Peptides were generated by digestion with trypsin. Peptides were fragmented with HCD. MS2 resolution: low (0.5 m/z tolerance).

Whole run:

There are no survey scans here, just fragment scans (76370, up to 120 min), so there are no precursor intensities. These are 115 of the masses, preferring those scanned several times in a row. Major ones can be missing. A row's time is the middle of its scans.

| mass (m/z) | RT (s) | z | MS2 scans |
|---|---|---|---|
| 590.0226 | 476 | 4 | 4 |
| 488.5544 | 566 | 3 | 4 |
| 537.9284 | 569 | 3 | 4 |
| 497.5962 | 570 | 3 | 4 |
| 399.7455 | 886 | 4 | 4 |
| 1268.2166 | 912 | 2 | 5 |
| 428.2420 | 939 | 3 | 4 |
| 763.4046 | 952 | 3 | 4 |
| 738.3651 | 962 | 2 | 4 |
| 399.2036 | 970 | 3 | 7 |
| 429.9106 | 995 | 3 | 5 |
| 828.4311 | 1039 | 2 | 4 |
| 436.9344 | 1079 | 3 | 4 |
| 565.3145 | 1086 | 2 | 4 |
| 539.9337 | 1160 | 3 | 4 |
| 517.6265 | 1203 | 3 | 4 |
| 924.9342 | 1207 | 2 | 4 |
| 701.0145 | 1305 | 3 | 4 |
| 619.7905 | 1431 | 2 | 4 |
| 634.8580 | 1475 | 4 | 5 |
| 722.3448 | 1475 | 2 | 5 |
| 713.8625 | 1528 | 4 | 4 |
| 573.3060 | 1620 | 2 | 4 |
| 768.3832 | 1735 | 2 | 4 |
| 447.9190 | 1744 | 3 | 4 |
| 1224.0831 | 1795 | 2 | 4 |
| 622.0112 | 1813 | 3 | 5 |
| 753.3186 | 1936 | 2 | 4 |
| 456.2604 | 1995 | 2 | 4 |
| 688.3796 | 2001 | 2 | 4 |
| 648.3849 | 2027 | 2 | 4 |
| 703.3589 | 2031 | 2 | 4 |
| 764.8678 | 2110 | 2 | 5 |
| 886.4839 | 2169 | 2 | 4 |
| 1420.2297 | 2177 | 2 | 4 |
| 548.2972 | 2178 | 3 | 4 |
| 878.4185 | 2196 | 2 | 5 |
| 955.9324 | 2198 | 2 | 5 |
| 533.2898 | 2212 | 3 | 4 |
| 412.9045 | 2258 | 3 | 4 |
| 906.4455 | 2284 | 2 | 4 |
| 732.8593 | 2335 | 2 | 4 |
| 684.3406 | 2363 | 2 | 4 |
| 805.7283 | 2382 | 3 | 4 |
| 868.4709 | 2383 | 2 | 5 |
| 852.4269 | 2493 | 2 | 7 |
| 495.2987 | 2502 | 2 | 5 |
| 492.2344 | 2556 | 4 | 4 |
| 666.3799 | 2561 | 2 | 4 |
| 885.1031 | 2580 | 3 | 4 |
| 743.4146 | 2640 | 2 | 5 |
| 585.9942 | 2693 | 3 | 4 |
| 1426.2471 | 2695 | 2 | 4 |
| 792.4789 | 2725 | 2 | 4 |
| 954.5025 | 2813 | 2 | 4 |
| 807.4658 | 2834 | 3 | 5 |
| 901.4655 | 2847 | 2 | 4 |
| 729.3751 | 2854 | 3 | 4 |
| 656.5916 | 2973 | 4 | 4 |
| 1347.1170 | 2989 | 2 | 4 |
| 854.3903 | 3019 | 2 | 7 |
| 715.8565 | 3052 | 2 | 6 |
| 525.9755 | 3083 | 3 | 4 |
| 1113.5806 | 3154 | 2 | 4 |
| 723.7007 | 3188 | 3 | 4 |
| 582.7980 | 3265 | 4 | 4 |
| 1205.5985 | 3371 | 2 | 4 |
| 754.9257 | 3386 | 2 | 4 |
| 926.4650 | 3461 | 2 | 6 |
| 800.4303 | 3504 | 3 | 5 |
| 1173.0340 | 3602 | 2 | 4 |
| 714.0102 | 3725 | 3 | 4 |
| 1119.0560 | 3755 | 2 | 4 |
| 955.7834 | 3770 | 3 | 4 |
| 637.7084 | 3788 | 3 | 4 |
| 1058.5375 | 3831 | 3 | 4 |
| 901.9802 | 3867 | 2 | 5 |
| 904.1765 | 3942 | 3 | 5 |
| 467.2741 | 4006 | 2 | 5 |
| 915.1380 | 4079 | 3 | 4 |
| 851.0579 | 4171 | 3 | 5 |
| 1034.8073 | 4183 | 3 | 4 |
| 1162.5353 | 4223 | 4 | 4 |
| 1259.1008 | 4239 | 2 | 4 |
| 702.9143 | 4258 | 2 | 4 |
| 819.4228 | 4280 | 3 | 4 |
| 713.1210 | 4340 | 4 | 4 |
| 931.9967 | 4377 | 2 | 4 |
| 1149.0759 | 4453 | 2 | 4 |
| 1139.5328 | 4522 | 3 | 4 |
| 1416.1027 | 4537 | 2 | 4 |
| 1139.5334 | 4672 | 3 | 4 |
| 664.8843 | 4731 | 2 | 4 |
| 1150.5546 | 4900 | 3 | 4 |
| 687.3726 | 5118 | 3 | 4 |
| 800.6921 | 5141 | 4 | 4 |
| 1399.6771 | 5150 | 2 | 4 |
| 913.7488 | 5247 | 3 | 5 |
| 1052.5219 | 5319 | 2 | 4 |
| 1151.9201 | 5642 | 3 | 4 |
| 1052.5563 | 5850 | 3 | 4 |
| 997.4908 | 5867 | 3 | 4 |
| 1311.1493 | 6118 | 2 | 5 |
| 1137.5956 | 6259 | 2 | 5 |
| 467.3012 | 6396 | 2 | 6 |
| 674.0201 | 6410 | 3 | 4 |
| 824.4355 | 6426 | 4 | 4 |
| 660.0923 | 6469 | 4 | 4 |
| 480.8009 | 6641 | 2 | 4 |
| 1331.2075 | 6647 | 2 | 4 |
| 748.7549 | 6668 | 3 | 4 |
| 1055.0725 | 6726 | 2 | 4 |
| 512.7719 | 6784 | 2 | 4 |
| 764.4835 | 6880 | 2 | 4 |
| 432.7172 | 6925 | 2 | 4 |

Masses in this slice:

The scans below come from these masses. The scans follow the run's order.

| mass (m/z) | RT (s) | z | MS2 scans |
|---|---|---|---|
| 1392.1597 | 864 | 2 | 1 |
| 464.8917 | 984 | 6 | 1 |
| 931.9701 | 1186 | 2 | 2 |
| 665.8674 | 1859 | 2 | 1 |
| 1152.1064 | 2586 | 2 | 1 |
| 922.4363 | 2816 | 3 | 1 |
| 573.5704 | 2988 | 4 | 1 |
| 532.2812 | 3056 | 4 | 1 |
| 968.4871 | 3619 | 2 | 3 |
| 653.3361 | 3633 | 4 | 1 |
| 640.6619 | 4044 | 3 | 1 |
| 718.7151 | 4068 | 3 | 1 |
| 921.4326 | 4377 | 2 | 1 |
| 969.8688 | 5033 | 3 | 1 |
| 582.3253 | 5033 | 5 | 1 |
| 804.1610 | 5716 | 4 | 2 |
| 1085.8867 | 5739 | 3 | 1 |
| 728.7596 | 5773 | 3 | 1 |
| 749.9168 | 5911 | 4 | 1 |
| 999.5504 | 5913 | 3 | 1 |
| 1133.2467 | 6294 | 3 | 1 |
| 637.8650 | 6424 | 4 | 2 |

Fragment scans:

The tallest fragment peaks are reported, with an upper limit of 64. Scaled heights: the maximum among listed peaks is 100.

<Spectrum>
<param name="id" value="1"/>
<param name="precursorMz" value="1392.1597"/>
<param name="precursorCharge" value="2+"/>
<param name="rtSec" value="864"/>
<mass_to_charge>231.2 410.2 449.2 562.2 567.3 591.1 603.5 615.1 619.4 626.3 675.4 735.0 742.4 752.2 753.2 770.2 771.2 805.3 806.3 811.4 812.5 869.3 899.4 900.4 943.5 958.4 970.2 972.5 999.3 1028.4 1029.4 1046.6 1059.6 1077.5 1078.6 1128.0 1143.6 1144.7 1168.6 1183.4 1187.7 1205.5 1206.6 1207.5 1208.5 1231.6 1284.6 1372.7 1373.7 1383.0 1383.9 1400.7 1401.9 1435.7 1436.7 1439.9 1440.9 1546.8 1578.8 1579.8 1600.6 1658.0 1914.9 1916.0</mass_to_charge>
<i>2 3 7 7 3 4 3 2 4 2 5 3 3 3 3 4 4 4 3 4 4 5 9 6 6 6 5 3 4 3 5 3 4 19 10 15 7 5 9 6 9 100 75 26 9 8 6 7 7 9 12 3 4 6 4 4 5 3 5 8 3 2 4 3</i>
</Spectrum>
Assignments: 449.2: y5, 562.2: y6, 615.1: b6-H2O, 675.4: y7, 742.4: a7, 752.2: b7-H2O, 770.2: b7, 869.3: b8, 899.4: y9, 900.4: y9 iso1, 970.2: b9, 1183.4: b11, 1231.6: y23 2+, 1383.0: p-H2O 2+, 1383.9: p-NH3 2+, 1600.6: y15, 1914.9: y18, 1916.0: y18 iso1
Possible identities:
  YSAHSSHVTNVSFTHNDSHLISTGGK [90%]

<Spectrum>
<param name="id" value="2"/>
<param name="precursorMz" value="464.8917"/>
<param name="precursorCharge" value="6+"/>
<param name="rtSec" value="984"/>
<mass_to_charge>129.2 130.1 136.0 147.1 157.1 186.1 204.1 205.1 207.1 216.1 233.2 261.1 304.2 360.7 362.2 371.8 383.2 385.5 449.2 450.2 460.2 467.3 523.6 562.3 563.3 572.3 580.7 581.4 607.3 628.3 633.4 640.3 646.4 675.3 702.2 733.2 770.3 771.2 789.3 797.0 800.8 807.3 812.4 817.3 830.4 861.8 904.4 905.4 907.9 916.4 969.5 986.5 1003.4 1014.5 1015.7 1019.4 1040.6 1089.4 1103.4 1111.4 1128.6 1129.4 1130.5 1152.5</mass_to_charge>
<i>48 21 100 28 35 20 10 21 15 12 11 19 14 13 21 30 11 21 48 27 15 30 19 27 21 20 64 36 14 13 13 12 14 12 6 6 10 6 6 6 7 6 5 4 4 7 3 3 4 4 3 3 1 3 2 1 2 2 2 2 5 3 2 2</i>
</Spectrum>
Assignments: 129.2: y1-H2O, 136.0: imm. Y, 147.1: y1, 186.1: y2-H2O, 204.1: y2, 261.1: y3, 304.2: b3-H2O, 362.2: y4, 385.5: b7 2+, 449.2: y5, 562.3: y6, 675.3: y7, 770.3: b7, 771.2: b7 iso1, 800.8: y15 2+, 812.4: y8, 986.5: b18 2+, 1014.5: y10, 1015.7: y10 iso1, 1128.6: y11, 1129.4: y11 iso1
Possible identities:
  YSAHSSHVTNVSFTHNDSHLISTGGK isolated at M+1 [95%]

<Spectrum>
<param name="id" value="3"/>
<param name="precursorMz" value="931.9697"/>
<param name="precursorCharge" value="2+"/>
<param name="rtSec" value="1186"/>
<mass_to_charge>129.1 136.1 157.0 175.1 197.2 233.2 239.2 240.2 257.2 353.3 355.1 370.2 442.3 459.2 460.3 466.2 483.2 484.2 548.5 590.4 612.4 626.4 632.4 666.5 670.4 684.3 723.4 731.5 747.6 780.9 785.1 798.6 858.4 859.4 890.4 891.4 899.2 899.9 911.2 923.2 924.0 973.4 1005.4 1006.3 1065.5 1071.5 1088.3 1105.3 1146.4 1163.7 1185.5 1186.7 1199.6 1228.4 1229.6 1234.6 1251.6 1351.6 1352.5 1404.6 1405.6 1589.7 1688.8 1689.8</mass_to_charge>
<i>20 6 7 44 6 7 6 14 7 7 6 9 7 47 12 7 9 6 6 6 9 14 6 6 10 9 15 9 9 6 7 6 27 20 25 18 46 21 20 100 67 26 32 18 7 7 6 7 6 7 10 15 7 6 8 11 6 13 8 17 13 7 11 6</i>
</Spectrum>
Assignments: 136.1: imm. Y, 157.0: y1-H2O, 175.1: y1, 239.2: b2-H2O, 240.2: b2-NH3, 257.2: b2, 353.3: b3-NH3, 370.2: b3, 442.3: y3-NH3, 459.2: y3, 460.3: y3 iso1, 466.2: b4-NH3, 483.2: b4, 612.4: b5, 626.4: y10 2+, 747.6: y12 2+, 858.4: y7, 890.4: b7, 891.4: b7 iso1, 923.2: p-H2O 2+, 973.4: y8, 1005.4: b8, 1006.3: b8 iso1, 1071.5: y9-NH3, 1088.3: y9, 1234.6: y10-NH3, 1251.6: y10, 1404.6: b12, 1405.6: b12 iso1, 1589.7: y13-NH3, 1688.8: b14, 1689.8: b14 iso1
Possible identities:
  KQLLEYDDVANDQRR [99%]

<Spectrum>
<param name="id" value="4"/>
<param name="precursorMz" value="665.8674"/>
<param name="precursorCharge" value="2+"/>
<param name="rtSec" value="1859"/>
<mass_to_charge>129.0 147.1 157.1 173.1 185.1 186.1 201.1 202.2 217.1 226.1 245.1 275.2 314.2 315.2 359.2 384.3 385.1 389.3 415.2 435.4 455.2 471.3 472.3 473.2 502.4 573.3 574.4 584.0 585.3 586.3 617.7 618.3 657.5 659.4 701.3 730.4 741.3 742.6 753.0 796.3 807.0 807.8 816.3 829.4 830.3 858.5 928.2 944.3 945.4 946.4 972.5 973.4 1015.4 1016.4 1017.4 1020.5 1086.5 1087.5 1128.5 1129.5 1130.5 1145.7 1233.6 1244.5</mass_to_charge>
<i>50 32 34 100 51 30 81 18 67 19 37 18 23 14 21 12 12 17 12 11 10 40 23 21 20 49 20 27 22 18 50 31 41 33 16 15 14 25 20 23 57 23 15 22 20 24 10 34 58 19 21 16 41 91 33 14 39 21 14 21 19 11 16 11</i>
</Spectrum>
Assignments: 129.0: y1-H2O, 147.1: y1, 217.1: a2, 245.1: b2, 275.2: y2, 359.2: b3, 389.3: y3, 455.2: b4-H2O, 502.4: y4, 573.3: y5, 574.4: y5 iso1, 617.7: y10 2+, 659.4: b5, 741.3: b6-NH3, 829.4: b7, 858.5: y7, 972.5: y8, 973.4: y8 iso1, 1086.5: y9, 1087.5: y9 iso1, 1233.6: y10
Possible identities:
  PFNNWVALNKK [99%]

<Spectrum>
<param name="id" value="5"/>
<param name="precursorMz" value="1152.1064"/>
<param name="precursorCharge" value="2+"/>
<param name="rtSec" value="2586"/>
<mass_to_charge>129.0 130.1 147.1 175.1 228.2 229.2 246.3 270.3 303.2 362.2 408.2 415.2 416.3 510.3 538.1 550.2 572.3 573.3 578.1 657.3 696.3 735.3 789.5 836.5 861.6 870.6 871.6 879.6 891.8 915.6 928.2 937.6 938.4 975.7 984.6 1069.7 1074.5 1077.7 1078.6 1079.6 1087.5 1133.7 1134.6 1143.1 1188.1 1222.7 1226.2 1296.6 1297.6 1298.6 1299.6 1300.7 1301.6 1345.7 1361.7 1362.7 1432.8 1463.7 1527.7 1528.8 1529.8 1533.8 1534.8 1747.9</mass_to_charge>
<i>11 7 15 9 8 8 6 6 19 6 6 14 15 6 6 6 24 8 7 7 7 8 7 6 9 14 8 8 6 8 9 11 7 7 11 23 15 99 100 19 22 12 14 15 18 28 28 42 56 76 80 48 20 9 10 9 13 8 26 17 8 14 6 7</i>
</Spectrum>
Assignments: 129.0: y1-H2O, 147.1: y1, 228.2: b3, 415.2: a5, 538.1: b6-H2O, 572.3: y5, 573.3: y5 iso1, 657.3: b7, 915.6: y8, 1143.1: p-H2O 2+, 1345.7: y12, 1432.8: y13, 1533.8: y14, 1534.8: y14 iso1, 1747.9: y16
Possible identities:
  GGLQSITLTSSVDESQKPNTLK [90%]

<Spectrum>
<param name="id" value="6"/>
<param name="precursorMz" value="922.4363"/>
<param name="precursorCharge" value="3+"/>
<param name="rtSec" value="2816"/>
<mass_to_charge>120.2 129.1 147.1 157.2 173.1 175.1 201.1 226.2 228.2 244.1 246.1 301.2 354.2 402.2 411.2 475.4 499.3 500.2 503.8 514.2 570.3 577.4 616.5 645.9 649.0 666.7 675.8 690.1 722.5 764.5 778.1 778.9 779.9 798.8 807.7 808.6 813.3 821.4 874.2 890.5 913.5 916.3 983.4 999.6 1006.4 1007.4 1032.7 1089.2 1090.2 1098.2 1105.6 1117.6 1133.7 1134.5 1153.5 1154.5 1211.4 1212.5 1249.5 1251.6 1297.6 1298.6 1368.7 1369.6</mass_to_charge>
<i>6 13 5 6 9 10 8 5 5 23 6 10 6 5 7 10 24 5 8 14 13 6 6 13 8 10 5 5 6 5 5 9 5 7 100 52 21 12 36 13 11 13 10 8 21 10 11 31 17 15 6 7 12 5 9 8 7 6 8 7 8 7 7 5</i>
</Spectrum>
Assignments: 173.1: y3 2+, 175.1: y1, 228.2: y2-H2O, 246.1: y2, 354.2: y7 2+, 402.2: y4, 411.2: y9 2+, 475.4: y11 2+, 499.3: y5, 500.2: y5 iso1, 503.8: y12 2+, 570.3: y6, 577.4: y13 2+, 675.8: y16-H2O 2+, 764.5: y8, 807.7: b26 3+, 821.4: y9, 874.2: y10-H2O, 916.3: p-H2O 3+, 1006.4: y12, 1007.4: y12 iso1, 1089.2: b23-H2O 2+, 1098.2: b23 2+, 1105.6: b10, 1133.7: b24 2+, 1153.5: y13, 1154.5: y13 iso1, 1249.5: b12, 1297.6: y15, 1298.6: y15 iso1, 1368.7: y16, 1369.6: y16 iso1
Possible identities:
  AIEMERGNFGGSFAGSFGGAGGHAPGVAR isolated at M+1 [85%]
  other [15%]

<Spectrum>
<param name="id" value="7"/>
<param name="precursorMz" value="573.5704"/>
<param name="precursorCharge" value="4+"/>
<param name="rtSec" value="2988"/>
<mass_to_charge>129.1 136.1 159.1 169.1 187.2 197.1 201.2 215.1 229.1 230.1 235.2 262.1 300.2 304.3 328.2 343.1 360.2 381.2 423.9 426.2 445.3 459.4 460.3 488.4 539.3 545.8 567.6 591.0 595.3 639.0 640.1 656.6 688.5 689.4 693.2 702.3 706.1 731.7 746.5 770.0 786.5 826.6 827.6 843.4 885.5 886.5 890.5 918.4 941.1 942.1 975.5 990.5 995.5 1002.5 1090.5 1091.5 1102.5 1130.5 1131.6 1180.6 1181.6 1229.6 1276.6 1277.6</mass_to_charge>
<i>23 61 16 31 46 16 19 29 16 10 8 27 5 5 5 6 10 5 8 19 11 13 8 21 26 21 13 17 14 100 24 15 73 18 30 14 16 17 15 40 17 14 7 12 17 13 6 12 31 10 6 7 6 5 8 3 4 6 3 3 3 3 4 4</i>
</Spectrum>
Assignments: 129.1: y1-H2O, 136.1: imm. Y, 187.2: a2, 197.1: b2-H2O, 215.1: b2, 445.3: y4, 459.4: y13 3+, 488.4: y9 2+, 545.8: y10 2+, 595.3: y11 2+, 639.0: y12 2+, 688.5: y13 2+, 693.2: y19 3+, 770.0: y14 2+, 826.6: y15 2+, 890.5: y16 2+, 941.1: y17 2+, 975.5: y9, 990.5: y18 2+, 1090.5: y10, 1091.5: y10 iso1, 1102.5: b10, 1276.6: y12
Possible identities:
  LTPVTQLYVSVDASTRDGLKK [99%]

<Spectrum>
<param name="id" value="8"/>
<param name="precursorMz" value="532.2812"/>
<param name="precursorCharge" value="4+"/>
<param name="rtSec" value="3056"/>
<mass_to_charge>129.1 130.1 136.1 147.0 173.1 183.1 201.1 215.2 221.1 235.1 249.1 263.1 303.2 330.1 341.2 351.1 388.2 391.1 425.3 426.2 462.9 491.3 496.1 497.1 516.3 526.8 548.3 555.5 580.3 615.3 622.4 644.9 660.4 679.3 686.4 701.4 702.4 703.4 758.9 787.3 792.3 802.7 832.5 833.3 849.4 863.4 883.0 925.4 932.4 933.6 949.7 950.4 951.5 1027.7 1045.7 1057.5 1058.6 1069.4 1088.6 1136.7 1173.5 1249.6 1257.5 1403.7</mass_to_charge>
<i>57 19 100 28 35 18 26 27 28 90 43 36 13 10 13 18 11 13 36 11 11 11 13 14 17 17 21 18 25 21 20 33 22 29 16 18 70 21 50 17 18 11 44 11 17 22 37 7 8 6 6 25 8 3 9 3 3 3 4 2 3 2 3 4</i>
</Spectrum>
Assignments: 129.1: y1-H2O, 136.1: imm. Y, 147.0: y1, 235.1: a2, 263.1: b2, 388.2: y4, 516.3: y5, 555.5: y15 3+, 580.3: b15 3+, 615.3: y6, 644.9: y12 2+, 686.4: y7, 702.4: y13 2+, 758.9: y14 2+, 832.5: y15 2+, 883.0: y16 2+, 932.4: y17 2+, 1045.7: y10, 1173.5: y11, 1403.7: y13
Possible identities:
  VYVTFLN[+0.9840]DKDEDAVKAGIK [98%]

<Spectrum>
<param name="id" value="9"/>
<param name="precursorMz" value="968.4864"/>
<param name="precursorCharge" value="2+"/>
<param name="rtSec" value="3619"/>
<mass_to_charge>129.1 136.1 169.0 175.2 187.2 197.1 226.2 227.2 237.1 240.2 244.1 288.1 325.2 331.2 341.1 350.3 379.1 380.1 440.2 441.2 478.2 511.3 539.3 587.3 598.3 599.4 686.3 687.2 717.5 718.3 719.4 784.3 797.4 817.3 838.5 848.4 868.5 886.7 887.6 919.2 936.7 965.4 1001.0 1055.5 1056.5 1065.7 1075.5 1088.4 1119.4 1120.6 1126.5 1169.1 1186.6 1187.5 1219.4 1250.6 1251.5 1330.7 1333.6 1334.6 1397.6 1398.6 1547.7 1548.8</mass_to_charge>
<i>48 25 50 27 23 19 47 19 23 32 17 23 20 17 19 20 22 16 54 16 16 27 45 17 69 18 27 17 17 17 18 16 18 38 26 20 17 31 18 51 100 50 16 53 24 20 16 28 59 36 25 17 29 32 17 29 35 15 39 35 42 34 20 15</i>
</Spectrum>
Assignments: 169.0: a2, 175.2: y1, 197.1: b2, 325.2: b3, 379.1: y3, 440.2: b4, 441.2: b4 iso1, 478.2: y4, 511.3: a5, 539.3: b5, 686.3: b6, 719.4: y6, 817.3: b7, 848.4: y7, 919.2: y16 2+, 1088.4: b10, 1119.4: y10, 1120.6: y10 iso1, 1250.6: y11, 1330.7: b12, 1397.6: y12, 1398.6: y12 iso1
Possible identities:
  VPKDVFMGVDELQVGM[+15.9949]R [99%]

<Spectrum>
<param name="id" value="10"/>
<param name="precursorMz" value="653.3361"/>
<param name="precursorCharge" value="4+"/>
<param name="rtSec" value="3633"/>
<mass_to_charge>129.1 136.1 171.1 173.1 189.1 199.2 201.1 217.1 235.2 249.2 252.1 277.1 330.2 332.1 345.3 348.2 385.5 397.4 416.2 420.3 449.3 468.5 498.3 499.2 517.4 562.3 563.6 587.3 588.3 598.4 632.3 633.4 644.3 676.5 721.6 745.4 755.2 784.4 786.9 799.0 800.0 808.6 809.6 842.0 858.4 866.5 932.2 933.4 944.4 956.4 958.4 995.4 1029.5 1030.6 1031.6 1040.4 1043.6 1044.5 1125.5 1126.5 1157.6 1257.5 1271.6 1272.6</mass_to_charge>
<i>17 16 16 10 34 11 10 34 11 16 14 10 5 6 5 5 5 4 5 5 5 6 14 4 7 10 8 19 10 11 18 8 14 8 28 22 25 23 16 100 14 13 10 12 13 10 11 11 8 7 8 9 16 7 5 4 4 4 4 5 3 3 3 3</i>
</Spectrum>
Assignments: 129.1: y1-H2O, 189.1: a2, 199.2: b2-H2O, 201.1: y2-NH3, 217.1: b2, 330.2: b3-H2O, 332.1: y3, 348.2: b3, 416.2: b7 2+, 449.3: b4, 498.3: y9 2+, 562.3: y10 2+, 632.3: y6, 633.4: y6 iso1, 676.5: y12 2+, 721.6: y19 3+, 745.4: y7, 755.2: y20 3+, 784.4: y14 2+, 799.0: y21 3+, 808.6: b14 2+, 842.0: y22 3+, 858.4: y8, 944.4: b8, 995.4: y9, 1043.6: b9
Possible identities:
  SEMTPREIVSELDKHIIGQDNAK [99%]

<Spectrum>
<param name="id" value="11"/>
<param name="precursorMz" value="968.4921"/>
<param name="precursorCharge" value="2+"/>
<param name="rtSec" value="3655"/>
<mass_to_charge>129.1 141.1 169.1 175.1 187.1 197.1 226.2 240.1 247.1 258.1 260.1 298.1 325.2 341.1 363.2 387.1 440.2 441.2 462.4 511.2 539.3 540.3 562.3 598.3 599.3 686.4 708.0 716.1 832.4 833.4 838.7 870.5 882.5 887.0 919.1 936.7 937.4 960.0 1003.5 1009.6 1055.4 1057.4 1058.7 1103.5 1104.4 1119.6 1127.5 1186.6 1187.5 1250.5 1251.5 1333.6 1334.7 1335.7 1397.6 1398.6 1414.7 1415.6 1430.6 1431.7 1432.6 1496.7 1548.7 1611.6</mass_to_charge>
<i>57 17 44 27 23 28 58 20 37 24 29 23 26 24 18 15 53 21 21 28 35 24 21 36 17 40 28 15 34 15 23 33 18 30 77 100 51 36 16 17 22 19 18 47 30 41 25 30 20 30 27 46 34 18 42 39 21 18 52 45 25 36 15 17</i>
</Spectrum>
The same precursor as scan 9. A modification may sit on another residue here, which would move the fragments between the two sites. The peaks in common include scan 9's b3, b4, b5, b6, y1, y11, y12 and y16 2+.
Assignments: 169.1: a2, 175.1: y1, 197.1: b2, 325.2: b3, 363.2: y3, 440.2: b4, 441.2: b4 iso1, 511.2: a5, 539.3: b5, 686.4: b6, 832.4: y7, 833.4: b7, 870.5: y15 2+, 919.1: y16 2+, 1103.5: y10, 1250.5: y11, 1251.5: y11 iso1, 1397.6: y12, 1398.6: y12 iso1, 1496.7: y13, 1611.6: y14
Possible identities:
  VPKDVFM[+15.9949]GVDELQVGMR [99%]

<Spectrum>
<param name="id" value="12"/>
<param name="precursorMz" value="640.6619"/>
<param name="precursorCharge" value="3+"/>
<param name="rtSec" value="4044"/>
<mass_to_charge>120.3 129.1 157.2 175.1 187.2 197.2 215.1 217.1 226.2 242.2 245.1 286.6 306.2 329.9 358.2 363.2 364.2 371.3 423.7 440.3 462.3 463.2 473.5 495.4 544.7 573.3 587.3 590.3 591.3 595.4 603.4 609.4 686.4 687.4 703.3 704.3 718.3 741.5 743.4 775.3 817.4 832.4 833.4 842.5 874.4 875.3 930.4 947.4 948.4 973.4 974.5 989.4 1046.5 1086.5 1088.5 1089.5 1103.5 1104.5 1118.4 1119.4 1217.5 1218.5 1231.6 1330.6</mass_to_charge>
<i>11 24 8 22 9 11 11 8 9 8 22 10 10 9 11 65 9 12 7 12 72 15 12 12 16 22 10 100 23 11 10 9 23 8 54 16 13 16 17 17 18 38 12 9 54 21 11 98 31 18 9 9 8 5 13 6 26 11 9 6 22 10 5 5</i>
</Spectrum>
Compared with scan 9, the neutral mass is about 15.99 Da lighter. Shared peaks include scan 9's b2, b4, b6, b7, b10, b12 and y1. Shifted by that mass: scan 9's y3 to 363.2, y4 to 462.3, y6 to 703.3, y7 to 832.4, y10 to 1103.5.
Assignments: 157.2: y1-H2O, 175.1: y1, 197.2: b2, 306.2: y2, 363.2: y3, 364.2: y3 iso1, 440.3: b4, 462.3: y4, 463.2: y4 iso1, 544.7: b10 2+, 573.3: y5-NH3, 590.3: y5, 591.3: y5 iso1, 686.4: b6, 687.4: b6 iso1, 703.3: y6, 704.3: y6 iso1, 817.4: b7, 832.4: y7, 833.4: y7 iso1, 874.4: b8, 875.3: b8 iso1, 930.4: y8-NH3, 947.4: y8, 948.4: y8 iso1, 973.4: b9, 974.5: b9 iso1, 1046.5: y9, 1086.5: y10-NH3, 1088.5: b10, 1089.5: b10 iso1, 1103.5: y10, 1104.5: y10 iso1, 1217.5: b11, 1218.5: b11 iso1, 1330.6: b12
Possible identities:
  VPKDVFMGVDELQVGMR [99%]

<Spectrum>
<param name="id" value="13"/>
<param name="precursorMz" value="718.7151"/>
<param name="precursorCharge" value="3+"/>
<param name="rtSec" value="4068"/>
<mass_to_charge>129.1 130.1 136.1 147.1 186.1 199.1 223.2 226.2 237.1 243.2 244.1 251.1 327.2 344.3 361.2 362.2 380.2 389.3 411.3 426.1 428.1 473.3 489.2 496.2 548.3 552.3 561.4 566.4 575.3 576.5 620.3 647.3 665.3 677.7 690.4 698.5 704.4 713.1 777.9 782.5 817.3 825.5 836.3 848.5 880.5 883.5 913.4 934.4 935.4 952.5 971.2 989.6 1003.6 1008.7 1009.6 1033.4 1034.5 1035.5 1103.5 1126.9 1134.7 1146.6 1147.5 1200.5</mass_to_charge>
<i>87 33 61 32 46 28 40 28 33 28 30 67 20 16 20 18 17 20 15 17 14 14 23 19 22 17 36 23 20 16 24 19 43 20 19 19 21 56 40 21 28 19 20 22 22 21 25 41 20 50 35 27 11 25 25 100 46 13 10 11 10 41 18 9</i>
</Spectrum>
Assignments: 129.1: y1-H2O, 147.1: y1, 223.2: a2, 251.1: b2, 380.2: b3, 389.3: y3, 496.2: b9-NH3 2+ or b9-H2O 2+, 548.3: b5-H2O, 552.3: b10-H2O 2+, 561.4: b10 2+, 566.4: b5, 575.3: y5, 647.3: b6-H2O, 665.3: b6, 704.4: y6, 880.5: b8, 883.5: b16 2+, 952.5: y17 2+, 1033.4: y9, 1034.5: y9 iso1, 1146.6: y10, 1147.5: y10 iso1
Possible identities:
  HLESVVTNKISEIEADLEK [99%]

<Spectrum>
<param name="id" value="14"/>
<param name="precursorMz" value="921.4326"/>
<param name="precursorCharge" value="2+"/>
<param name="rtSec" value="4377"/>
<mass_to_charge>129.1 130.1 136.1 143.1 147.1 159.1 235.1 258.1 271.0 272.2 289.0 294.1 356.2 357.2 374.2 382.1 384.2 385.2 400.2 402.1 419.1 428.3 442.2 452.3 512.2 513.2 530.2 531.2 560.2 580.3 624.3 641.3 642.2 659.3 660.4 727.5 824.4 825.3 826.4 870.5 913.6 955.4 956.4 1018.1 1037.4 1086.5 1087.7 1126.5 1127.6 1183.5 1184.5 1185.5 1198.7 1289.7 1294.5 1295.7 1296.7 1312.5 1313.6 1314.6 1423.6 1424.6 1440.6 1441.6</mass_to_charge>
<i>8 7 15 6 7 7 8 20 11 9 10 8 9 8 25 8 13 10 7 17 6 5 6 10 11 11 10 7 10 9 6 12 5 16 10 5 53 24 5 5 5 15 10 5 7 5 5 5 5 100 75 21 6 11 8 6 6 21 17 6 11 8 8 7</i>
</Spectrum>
Assignments: 129.1: y1-H2O, 147.1: y1, 271.0: b4-H2O, 289.0: b4, 294.1: y2, 374.2: a5, 384.2: b5-H2O, 402.1: b5, 452.3: y4, 512.2: b6-H2O, 530.2: b6, 580.3: y6, 641.3: b7-H2O, 659.3: b7, 727.5: y7, 824.4: y8, 825.3: y8 iso1, 955.4: y9, 956.4: y9 iso1, 1086.5: y10, 1183.5: y11, 1184.5: y11 iso1, 1294.5: y12-H2O, 1295.7: y12-H2O iso1, 1312.5: y12, 1313.6: y12 iso1, 1423.6: y13-NH3, 1424.6: y13-NH3 iso1, 1440.6: y13, 1441.6: y13 iso1
Possible identities:
  SGSGLQEPMMPFGASAFK [99%]

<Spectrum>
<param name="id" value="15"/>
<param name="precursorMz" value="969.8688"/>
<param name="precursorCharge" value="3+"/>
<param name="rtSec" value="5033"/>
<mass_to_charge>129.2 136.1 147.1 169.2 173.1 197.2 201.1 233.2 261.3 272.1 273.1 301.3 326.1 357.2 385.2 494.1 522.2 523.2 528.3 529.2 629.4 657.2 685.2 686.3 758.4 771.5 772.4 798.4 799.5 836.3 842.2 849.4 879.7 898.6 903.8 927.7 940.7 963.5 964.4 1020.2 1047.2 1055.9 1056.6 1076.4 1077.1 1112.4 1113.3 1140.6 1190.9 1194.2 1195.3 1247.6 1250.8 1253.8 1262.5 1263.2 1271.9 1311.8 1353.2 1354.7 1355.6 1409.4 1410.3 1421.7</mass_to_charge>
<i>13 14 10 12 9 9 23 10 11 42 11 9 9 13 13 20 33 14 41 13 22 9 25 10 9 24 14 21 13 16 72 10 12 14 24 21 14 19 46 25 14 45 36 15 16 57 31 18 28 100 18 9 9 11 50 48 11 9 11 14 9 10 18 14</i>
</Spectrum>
Assignments: 136.1: imm. Y, 147.1: y1, 173.1: a2, 201.1: b2, 272.1: b3, 357.2: a4, 385.2: b4, 522.2: b5, 523.2: b5 iso1, 528.3: y5, 529.2: y5 iso1, 629.4: y6, 685.2: b6 or y18 3+, 798.4: b7, 842.2: y22 3+, 879.7: y23 3+, 898.6: b16 2+, 963.5: b17 2+, 1055.9: y19 2+, 1076.4: b19 2+, 1112.4: y20 2+, 1140.6: b20 2+, 1190.9: b21 2+, 1262.5: y22 2+, 1353.2: b24 2+, 1354.7: y24 2+
Possible identities:
  AEAIHYIGDLVQRTEVELLKTPNLGK [99%]

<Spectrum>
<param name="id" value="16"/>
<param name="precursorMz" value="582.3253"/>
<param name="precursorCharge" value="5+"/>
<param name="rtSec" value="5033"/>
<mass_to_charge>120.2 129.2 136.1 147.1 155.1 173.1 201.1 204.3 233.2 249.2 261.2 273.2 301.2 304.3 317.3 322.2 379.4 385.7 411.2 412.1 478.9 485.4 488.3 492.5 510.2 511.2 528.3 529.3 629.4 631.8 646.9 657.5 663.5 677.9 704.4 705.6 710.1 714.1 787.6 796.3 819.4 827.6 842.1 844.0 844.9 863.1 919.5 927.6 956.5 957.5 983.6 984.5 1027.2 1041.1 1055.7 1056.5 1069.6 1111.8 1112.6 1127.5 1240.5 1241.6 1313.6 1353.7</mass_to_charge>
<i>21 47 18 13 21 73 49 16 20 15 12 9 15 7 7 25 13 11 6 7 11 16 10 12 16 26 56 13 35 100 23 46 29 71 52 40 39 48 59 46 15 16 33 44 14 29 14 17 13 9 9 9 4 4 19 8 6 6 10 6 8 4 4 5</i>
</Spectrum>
The same neutral mass as scan 15, in a different charge state and at about the same time. Shared peaks include scan 15's b2, y1, y5, y6, y19 2+ and y22 3+.
Assignments: 129.2: y1-H2O, 136.1: imm. Y, 147.1: y1, 173.1: a2, 201.1: b2, 204.3: y2, 317.3: y3, 379.4: y7 2+, 492.5: y9 2+, 510.2: y5-H2O, 511.2: y5-NH3, 528.3: y5, 529.3: y5 iso1, 629.4: y6, 646.9: y17 3+ or b12-H2O 2+, 704.4: y19 3+, 796.3: y21 3+, 842.1: y22 3+, 983.6: y9, 1027.2: y18 2+, 1055.7: y19 2+, 1112.6: y10
Possible identities:
  AEAIHYIGDLVQRTEVELLKTPNLGK [99%]

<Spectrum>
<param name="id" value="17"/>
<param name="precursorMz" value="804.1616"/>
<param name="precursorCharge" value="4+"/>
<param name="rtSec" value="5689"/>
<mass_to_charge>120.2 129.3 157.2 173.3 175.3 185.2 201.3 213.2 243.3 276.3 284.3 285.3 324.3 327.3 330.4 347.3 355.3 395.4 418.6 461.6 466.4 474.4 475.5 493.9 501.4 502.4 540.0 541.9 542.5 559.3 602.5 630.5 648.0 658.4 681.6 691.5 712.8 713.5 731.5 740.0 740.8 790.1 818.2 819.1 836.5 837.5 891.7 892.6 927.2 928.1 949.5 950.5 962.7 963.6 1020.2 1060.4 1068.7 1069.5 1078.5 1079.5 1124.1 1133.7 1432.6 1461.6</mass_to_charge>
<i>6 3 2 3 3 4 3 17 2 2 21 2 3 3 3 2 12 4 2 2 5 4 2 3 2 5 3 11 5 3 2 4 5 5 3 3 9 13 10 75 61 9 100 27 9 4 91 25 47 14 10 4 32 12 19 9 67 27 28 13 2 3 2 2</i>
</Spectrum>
Assignments: 120.2: imm. F, 501.4: b5, 541.9: y8 2+, 648.0: y10 2+, 681.6: b13 2+, 691.5: y11 2+, 712.8: y19 3+, 740.0: y12 2+, 818.2: y14 2+, 836.5: b8, 837.5: b8 iso1, 891.7: y15 2+, 927.2: y16 2+, 949.5: b9, 950.5: b9 iso1, 962.7: y17 2+, 1020.2: y18 2+, 1060.4: b10-H2O or y19-NH3 2+, 1068.7: y19 2+, 1078.5: b10, 1079.5: b10 iso1, 1124.1: y20-H2O 2+, 1432.6: b14, 1461.6: y12-NH3
Possible identities:
  VGDKTTFSLEPDAAFGVPSPDLIQYFSRR [99%]

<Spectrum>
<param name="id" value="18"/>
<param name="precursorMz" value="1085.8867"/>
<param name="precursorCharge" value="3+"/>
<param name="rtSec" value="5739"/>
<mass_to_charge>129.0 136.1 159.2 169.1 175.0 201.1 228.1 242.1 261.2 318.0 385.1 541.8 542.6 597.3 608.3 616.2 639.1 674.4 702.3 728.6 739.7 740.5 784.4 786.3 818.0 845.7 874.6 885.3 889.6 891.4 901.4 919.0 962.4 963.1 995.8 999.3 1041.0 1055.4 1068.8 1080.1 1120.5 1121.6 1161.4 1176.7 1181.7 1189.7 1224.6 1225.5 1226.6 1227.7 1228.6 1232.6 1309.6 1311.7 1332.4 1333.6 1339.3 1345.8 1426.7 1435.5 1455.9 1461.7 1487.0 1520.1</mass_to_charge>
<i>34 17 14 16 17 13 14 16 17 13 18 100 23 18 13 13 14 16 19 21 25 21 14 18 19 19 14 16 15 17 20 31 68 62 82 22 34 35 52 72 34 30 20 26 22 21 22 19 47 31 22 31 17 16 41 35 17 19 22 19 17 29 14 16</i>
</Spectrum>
Assignments: none
Possible identities: unknown

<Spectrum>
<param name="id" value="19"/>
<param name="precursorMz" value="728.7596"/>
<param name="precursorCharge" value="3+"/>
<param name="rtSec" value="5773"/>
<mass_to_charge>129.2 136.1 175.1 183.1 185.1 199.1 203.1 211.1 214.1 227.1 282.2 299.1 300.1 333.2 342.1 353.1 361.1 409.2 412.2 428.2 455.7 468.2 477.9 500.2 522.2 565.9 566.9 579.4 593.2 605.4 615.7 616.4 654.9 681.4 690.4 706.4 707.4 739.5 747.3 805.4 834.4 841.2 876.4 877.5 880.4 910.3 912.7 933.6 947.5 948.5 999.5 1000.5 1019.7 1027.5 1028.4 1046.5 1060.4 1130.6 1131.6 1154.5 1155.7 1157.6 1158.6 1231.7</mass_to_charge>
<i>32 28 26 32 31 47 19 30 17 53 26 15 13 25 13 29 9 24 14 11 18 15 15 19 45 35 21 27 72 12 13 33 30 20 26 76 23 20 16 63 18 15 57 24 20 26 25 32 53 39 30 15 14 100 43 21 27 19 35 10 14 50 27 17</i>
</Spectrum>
Assignments: 136.1: imm. Y, 175.1: y1, 361.1: b4, 409.2: y3, 522.2: y4, 579.4: y11 2+, 593.2: y5, 654.9: b13 2+, 681.4: b14-H2O 2+, 690.4: b14 2+, 706.4: y6, 707.4: y6 iso1, 805.4: y7, 876.4: y8, 877.5: y8 iso1, 912.7: y17 2+, 947.5: y9, 948.5: y9 iso1, 1027.5: b10, 1028.4: b10 iso1, 1060.4: y10, 1157.6: y11, 1158.6: y11 iso1
Possible identities:
  FGGVPRQVSVPLAAVLAIYAR [99%]

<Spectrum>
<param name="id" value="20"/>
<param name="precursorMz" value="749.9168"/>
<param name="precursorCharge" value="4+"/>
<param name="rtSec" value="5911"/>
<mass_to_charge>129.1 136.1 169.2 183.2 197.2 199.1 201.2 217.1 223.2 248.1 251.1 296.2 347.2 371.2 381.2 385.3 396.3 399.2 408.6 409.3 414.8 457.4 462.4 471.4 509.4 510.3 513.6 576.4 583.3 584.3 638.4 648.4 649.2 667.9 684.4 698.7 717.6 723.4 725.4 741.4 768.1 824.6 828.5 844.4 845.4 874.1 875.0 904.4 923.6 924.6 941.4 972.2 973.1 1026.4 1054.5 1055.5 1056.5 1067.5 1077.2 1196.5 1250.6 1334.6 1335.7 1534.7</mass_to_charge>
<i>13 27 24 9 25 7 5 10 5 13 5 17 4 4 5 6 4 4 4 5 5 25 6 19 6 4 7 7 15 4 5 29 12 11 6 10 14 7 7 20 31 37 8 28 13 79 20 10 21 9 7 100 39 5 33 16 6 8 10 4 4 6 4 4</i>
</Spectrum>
Assignments: 129.1: y1-H2O, 136.1: imm. Y, 199.1: b2-H2O, 217.1: b2, 248.1: y2, 347.2: y3, 399.2: b4-H2O, 471.4: b9 2+, 576.4: b11 2+, 583.3: y15 3+, 648.4: y17 3+, 667.9: y11 2+, 717.6: y12 2+ or b20-H2O 3+, 725.4: y6-NH3, 768.1: y13 2+, 824.6: y14 2+, 844.4: b8, 845.4: b8 iso1, 874.1: y15 2+, 904.4: b17-H2O 2+, 923.6: y16 2+ or b9-H2O, 941.4: b9, 972.2: y17 2+, 1054.5: b10, 1055.5: b10 iso1, 1077.2: y19 2+, 1250.6: b12, 1334.6: y11, 1335.7: y11 iso1, 1534.7: y13
Possible identities:
  TDSIEKGLPIPVVITVYADRSFTFVTK [99%]

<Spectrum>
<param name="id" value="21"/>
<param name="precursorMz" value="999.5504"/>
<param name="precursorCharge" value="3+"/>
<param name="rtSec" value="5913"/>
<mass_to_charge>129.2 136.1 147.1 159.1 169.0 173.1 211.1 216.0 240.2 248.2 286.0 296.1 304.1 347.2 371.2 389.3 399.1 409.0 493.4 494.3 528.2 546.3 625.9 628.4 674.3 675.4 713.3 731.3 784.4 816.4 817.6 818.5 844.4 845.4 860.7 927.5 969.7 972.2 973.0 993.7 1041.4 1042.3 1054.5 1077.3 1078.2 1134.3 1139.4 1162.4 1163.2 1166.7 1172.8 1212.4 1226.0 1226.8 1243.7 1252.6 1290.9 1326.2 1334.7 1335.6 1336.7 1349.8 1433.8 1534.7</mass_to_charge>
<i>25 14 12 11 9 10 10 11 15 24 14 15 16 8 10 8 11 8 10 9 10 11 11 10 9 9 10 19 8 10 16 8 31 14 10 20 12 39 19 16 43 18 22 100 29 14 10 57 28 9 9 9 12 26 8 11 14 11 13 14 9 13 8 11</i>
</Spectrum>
Same neutral mass as scan 20, at another charge and at about the same time. Recurring here: that scan's b8, b10, y2, y3, y11, y13, y17 2+ and y19 2+.
Assignments: 136.1: imm. Y, 147.1: y1, 248.2: y2, 286.0: b3-H2O, 304.1: b3, 347.2: y3, 399.1: b4-H2O, 493.4: y8 2+, 494.3: y4, 528.2: b5-H2O, 546.3: b5, 625.9: b12 2+, 674.3: b6, 675.4: b13 2+, 713.3: b7-H2O, 731.3: b7, 816.4: a8, 844.4: b8, 845.4: b8 iso1, 927.5: y25 3+, 972.2: y17 2+, 993.7: p-H2O 3+, 1054.5: b10, 1077.3: y19 2+, 1162.4: y21 2+, 1252.6: b23 2+, 1290.9: y23 2+, 1334.7: y11, 1349.8: b13, 1433.8: y12, 1534.7: y13
Possible identities:
  TDSIEKGLPIPVVITVYADRSFTFVTK [99%]

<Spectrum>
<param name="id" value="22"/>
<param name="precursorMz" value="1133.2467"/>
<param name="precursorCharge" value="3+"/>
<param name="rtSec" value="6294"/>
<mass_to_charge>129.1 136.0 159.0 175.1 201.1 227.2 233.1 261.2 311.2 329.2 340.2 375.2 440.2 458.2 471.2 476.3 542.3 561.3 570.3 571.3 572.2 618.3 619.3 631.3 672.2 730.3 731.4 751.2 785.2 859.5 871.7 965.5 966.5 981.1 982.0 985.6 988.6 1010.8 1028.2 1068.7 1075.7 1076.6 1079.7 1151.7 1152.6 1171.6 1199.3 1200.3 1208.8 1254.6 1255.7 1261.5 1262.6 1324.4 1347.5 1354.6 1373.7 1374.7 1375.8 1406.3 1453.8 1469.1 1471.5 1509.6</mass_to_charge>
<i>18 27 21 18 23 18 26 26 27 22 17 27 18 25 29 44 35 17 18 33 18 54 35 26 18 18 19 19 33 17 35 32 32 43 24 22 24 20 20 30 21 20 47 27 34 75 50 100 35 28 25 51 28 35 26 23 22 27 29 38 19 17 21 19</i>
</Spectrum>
Assignments: 129.1: y1-H2O, 136.0: imm. Y, 159.0: imm. W, 233.1: a2, 261.2: b2, 375.2: b3, 458.2: b4-H2O, 476.3: b4, 561.3: a5, 571.3: b5-H2O, 618.3: y5, 631.3: y10 2+, 731.4: y6, 859.5: y7, 988.6: y8, 1068.7: b19 2+, 1075.7: y9, 1171.6: y20 2+, 1199.3: y21 2+, 1261.5: y10 or b22-H2O 2+, 1374.7: y11, 1375.8: y11 iso1
Possible identities:
  FLNTLYTM[+15.9949]GPSPEPNMTILWSEKLPLNFK [85%]
  FLNTLYTMGPSPEPNM[+15.9949]TILWSEKLPLNFK [5%]
The peaks do not settle the modification site.

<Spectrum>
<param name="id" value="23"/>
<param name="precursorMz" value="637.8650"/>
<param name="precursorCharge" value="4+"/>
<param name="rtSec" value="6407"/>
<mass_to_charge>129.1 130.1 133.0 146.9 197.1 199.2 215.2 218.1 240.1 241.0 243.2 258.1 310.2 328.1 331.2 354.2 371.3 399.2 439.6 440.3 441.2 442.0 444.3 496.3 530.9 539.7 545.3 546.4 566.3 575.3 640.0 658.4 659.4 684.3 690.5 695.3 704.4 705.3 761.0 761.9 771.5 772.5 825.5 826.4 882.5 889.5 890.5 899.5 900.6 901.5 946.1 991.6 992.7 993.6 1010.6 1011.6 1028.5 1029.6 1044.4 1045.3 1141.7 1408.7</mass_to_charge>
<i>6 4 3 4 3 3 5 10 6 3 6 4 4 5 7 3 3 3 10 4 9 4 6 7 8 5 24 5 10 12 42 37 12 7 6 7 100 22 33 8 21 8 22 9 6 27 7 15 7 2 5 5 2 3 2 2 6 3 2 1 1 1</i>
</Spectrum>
Assignments: 129.1: y1-H2O, 146.9: y1, 218.1: y2, 240.1: b2-H2O, 258.1: b2, 331.2: y3, 439.6: b8 2+, 441.2: b4-NH3, 444.3: y4, 496.3: b9 2+, 539.7: b10 2+, 545.3: y5, 546.4: y5 iso1, 566.3: b11-H2O 2+, 575.3: b11 2+, 640.0: b12 2+, 658.4: y6, 659.4: y6 iso1, 684.3: b6, 695.3: b13-H2O 2+, 704.4: b13 2+, 761.0: b14 2+, 771.5: y7, 772.5: y7 iso1, 825.5: b15 2+, 882.5: y8-NH3, 889.5: b16 2+, 899.5: y8, 900.6: y8 iso1, 946.1: b17 2+, 991.6: b9, 992.7: b9 iso1, 993.6: b18-H2O 2+, 1010.6: y9-H2O, 1028.5: y9, 1029.6: y9 iso1, 1141.7: y10
Possible identities:
  TRAEILHGISAEELEQLITLIAK [99%]

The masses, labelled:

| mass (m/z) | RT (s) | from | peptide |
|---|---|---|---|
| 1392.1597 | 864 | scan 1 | YSAHSSHVTNVSFTHNDSHLISTGGK |
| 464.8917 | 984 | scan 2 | YSAHSSHVTNVSFTHNDSHLISTGGK isolated at M+1 |
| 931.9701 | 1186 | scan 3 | KQLLEYDDVANDQRR |
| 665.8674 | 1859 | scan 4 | PFNNWVALNKK |
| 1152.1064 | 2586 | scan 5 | GGLQSITLTSSVDESQKPNTLK |
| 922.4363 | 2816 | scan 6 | AIEMERGNFGGSFAGSFGGAGGHAPGVAR isolated at M+1 |
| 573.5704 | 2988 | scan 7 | LTPVTQLYVSVDASTRDGLKK |
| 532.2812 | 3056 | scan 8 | VYVTFLN[+0.9840]DKDEDAVKAGIK |
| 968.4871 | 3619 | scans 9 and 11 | VPKDVFMGVDELQVGM[+15.9949]R |
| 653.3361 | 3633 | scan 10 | SEMTPREIVSELDKHIIGQDNAK |
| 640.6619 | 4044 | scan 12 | VPKDVFMGVDELQVGMR |
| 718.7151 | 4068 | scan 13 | HLESVVTNKISEIEADLEK |
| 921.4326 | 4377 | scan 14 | SGSGLQEPMMPFGASAFK |
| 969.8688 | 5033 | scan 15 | AEAIHYIGDLVQRTEVELLKTPNLGK |
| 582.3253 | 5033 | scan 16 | AEAIHYIGDLVQRTEVELLKTPNLGK |
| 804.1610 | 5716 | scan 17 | VGDKTTFSLEPDAAFGVPSPDLIQYFSRR |
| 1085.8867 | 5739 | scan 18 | unknown |
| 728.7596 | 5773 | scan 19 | FGGVPRQVSVPLAAVLAIYAR |
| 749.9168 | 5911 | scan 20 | TDSIEKGLPIPVVITVYADRSFTFVTK |
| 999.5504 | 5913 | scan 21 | TDSIEKGLPIPVVITVYADRSFTFVTK |
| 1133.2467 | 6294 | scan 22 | FLNTLYTM[+15.9949]GPSPEPNMTILWSEKLPLNFK (site uncertain) |
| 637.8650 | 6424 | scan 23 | TRAEILHGISAEELEQLITLIAK |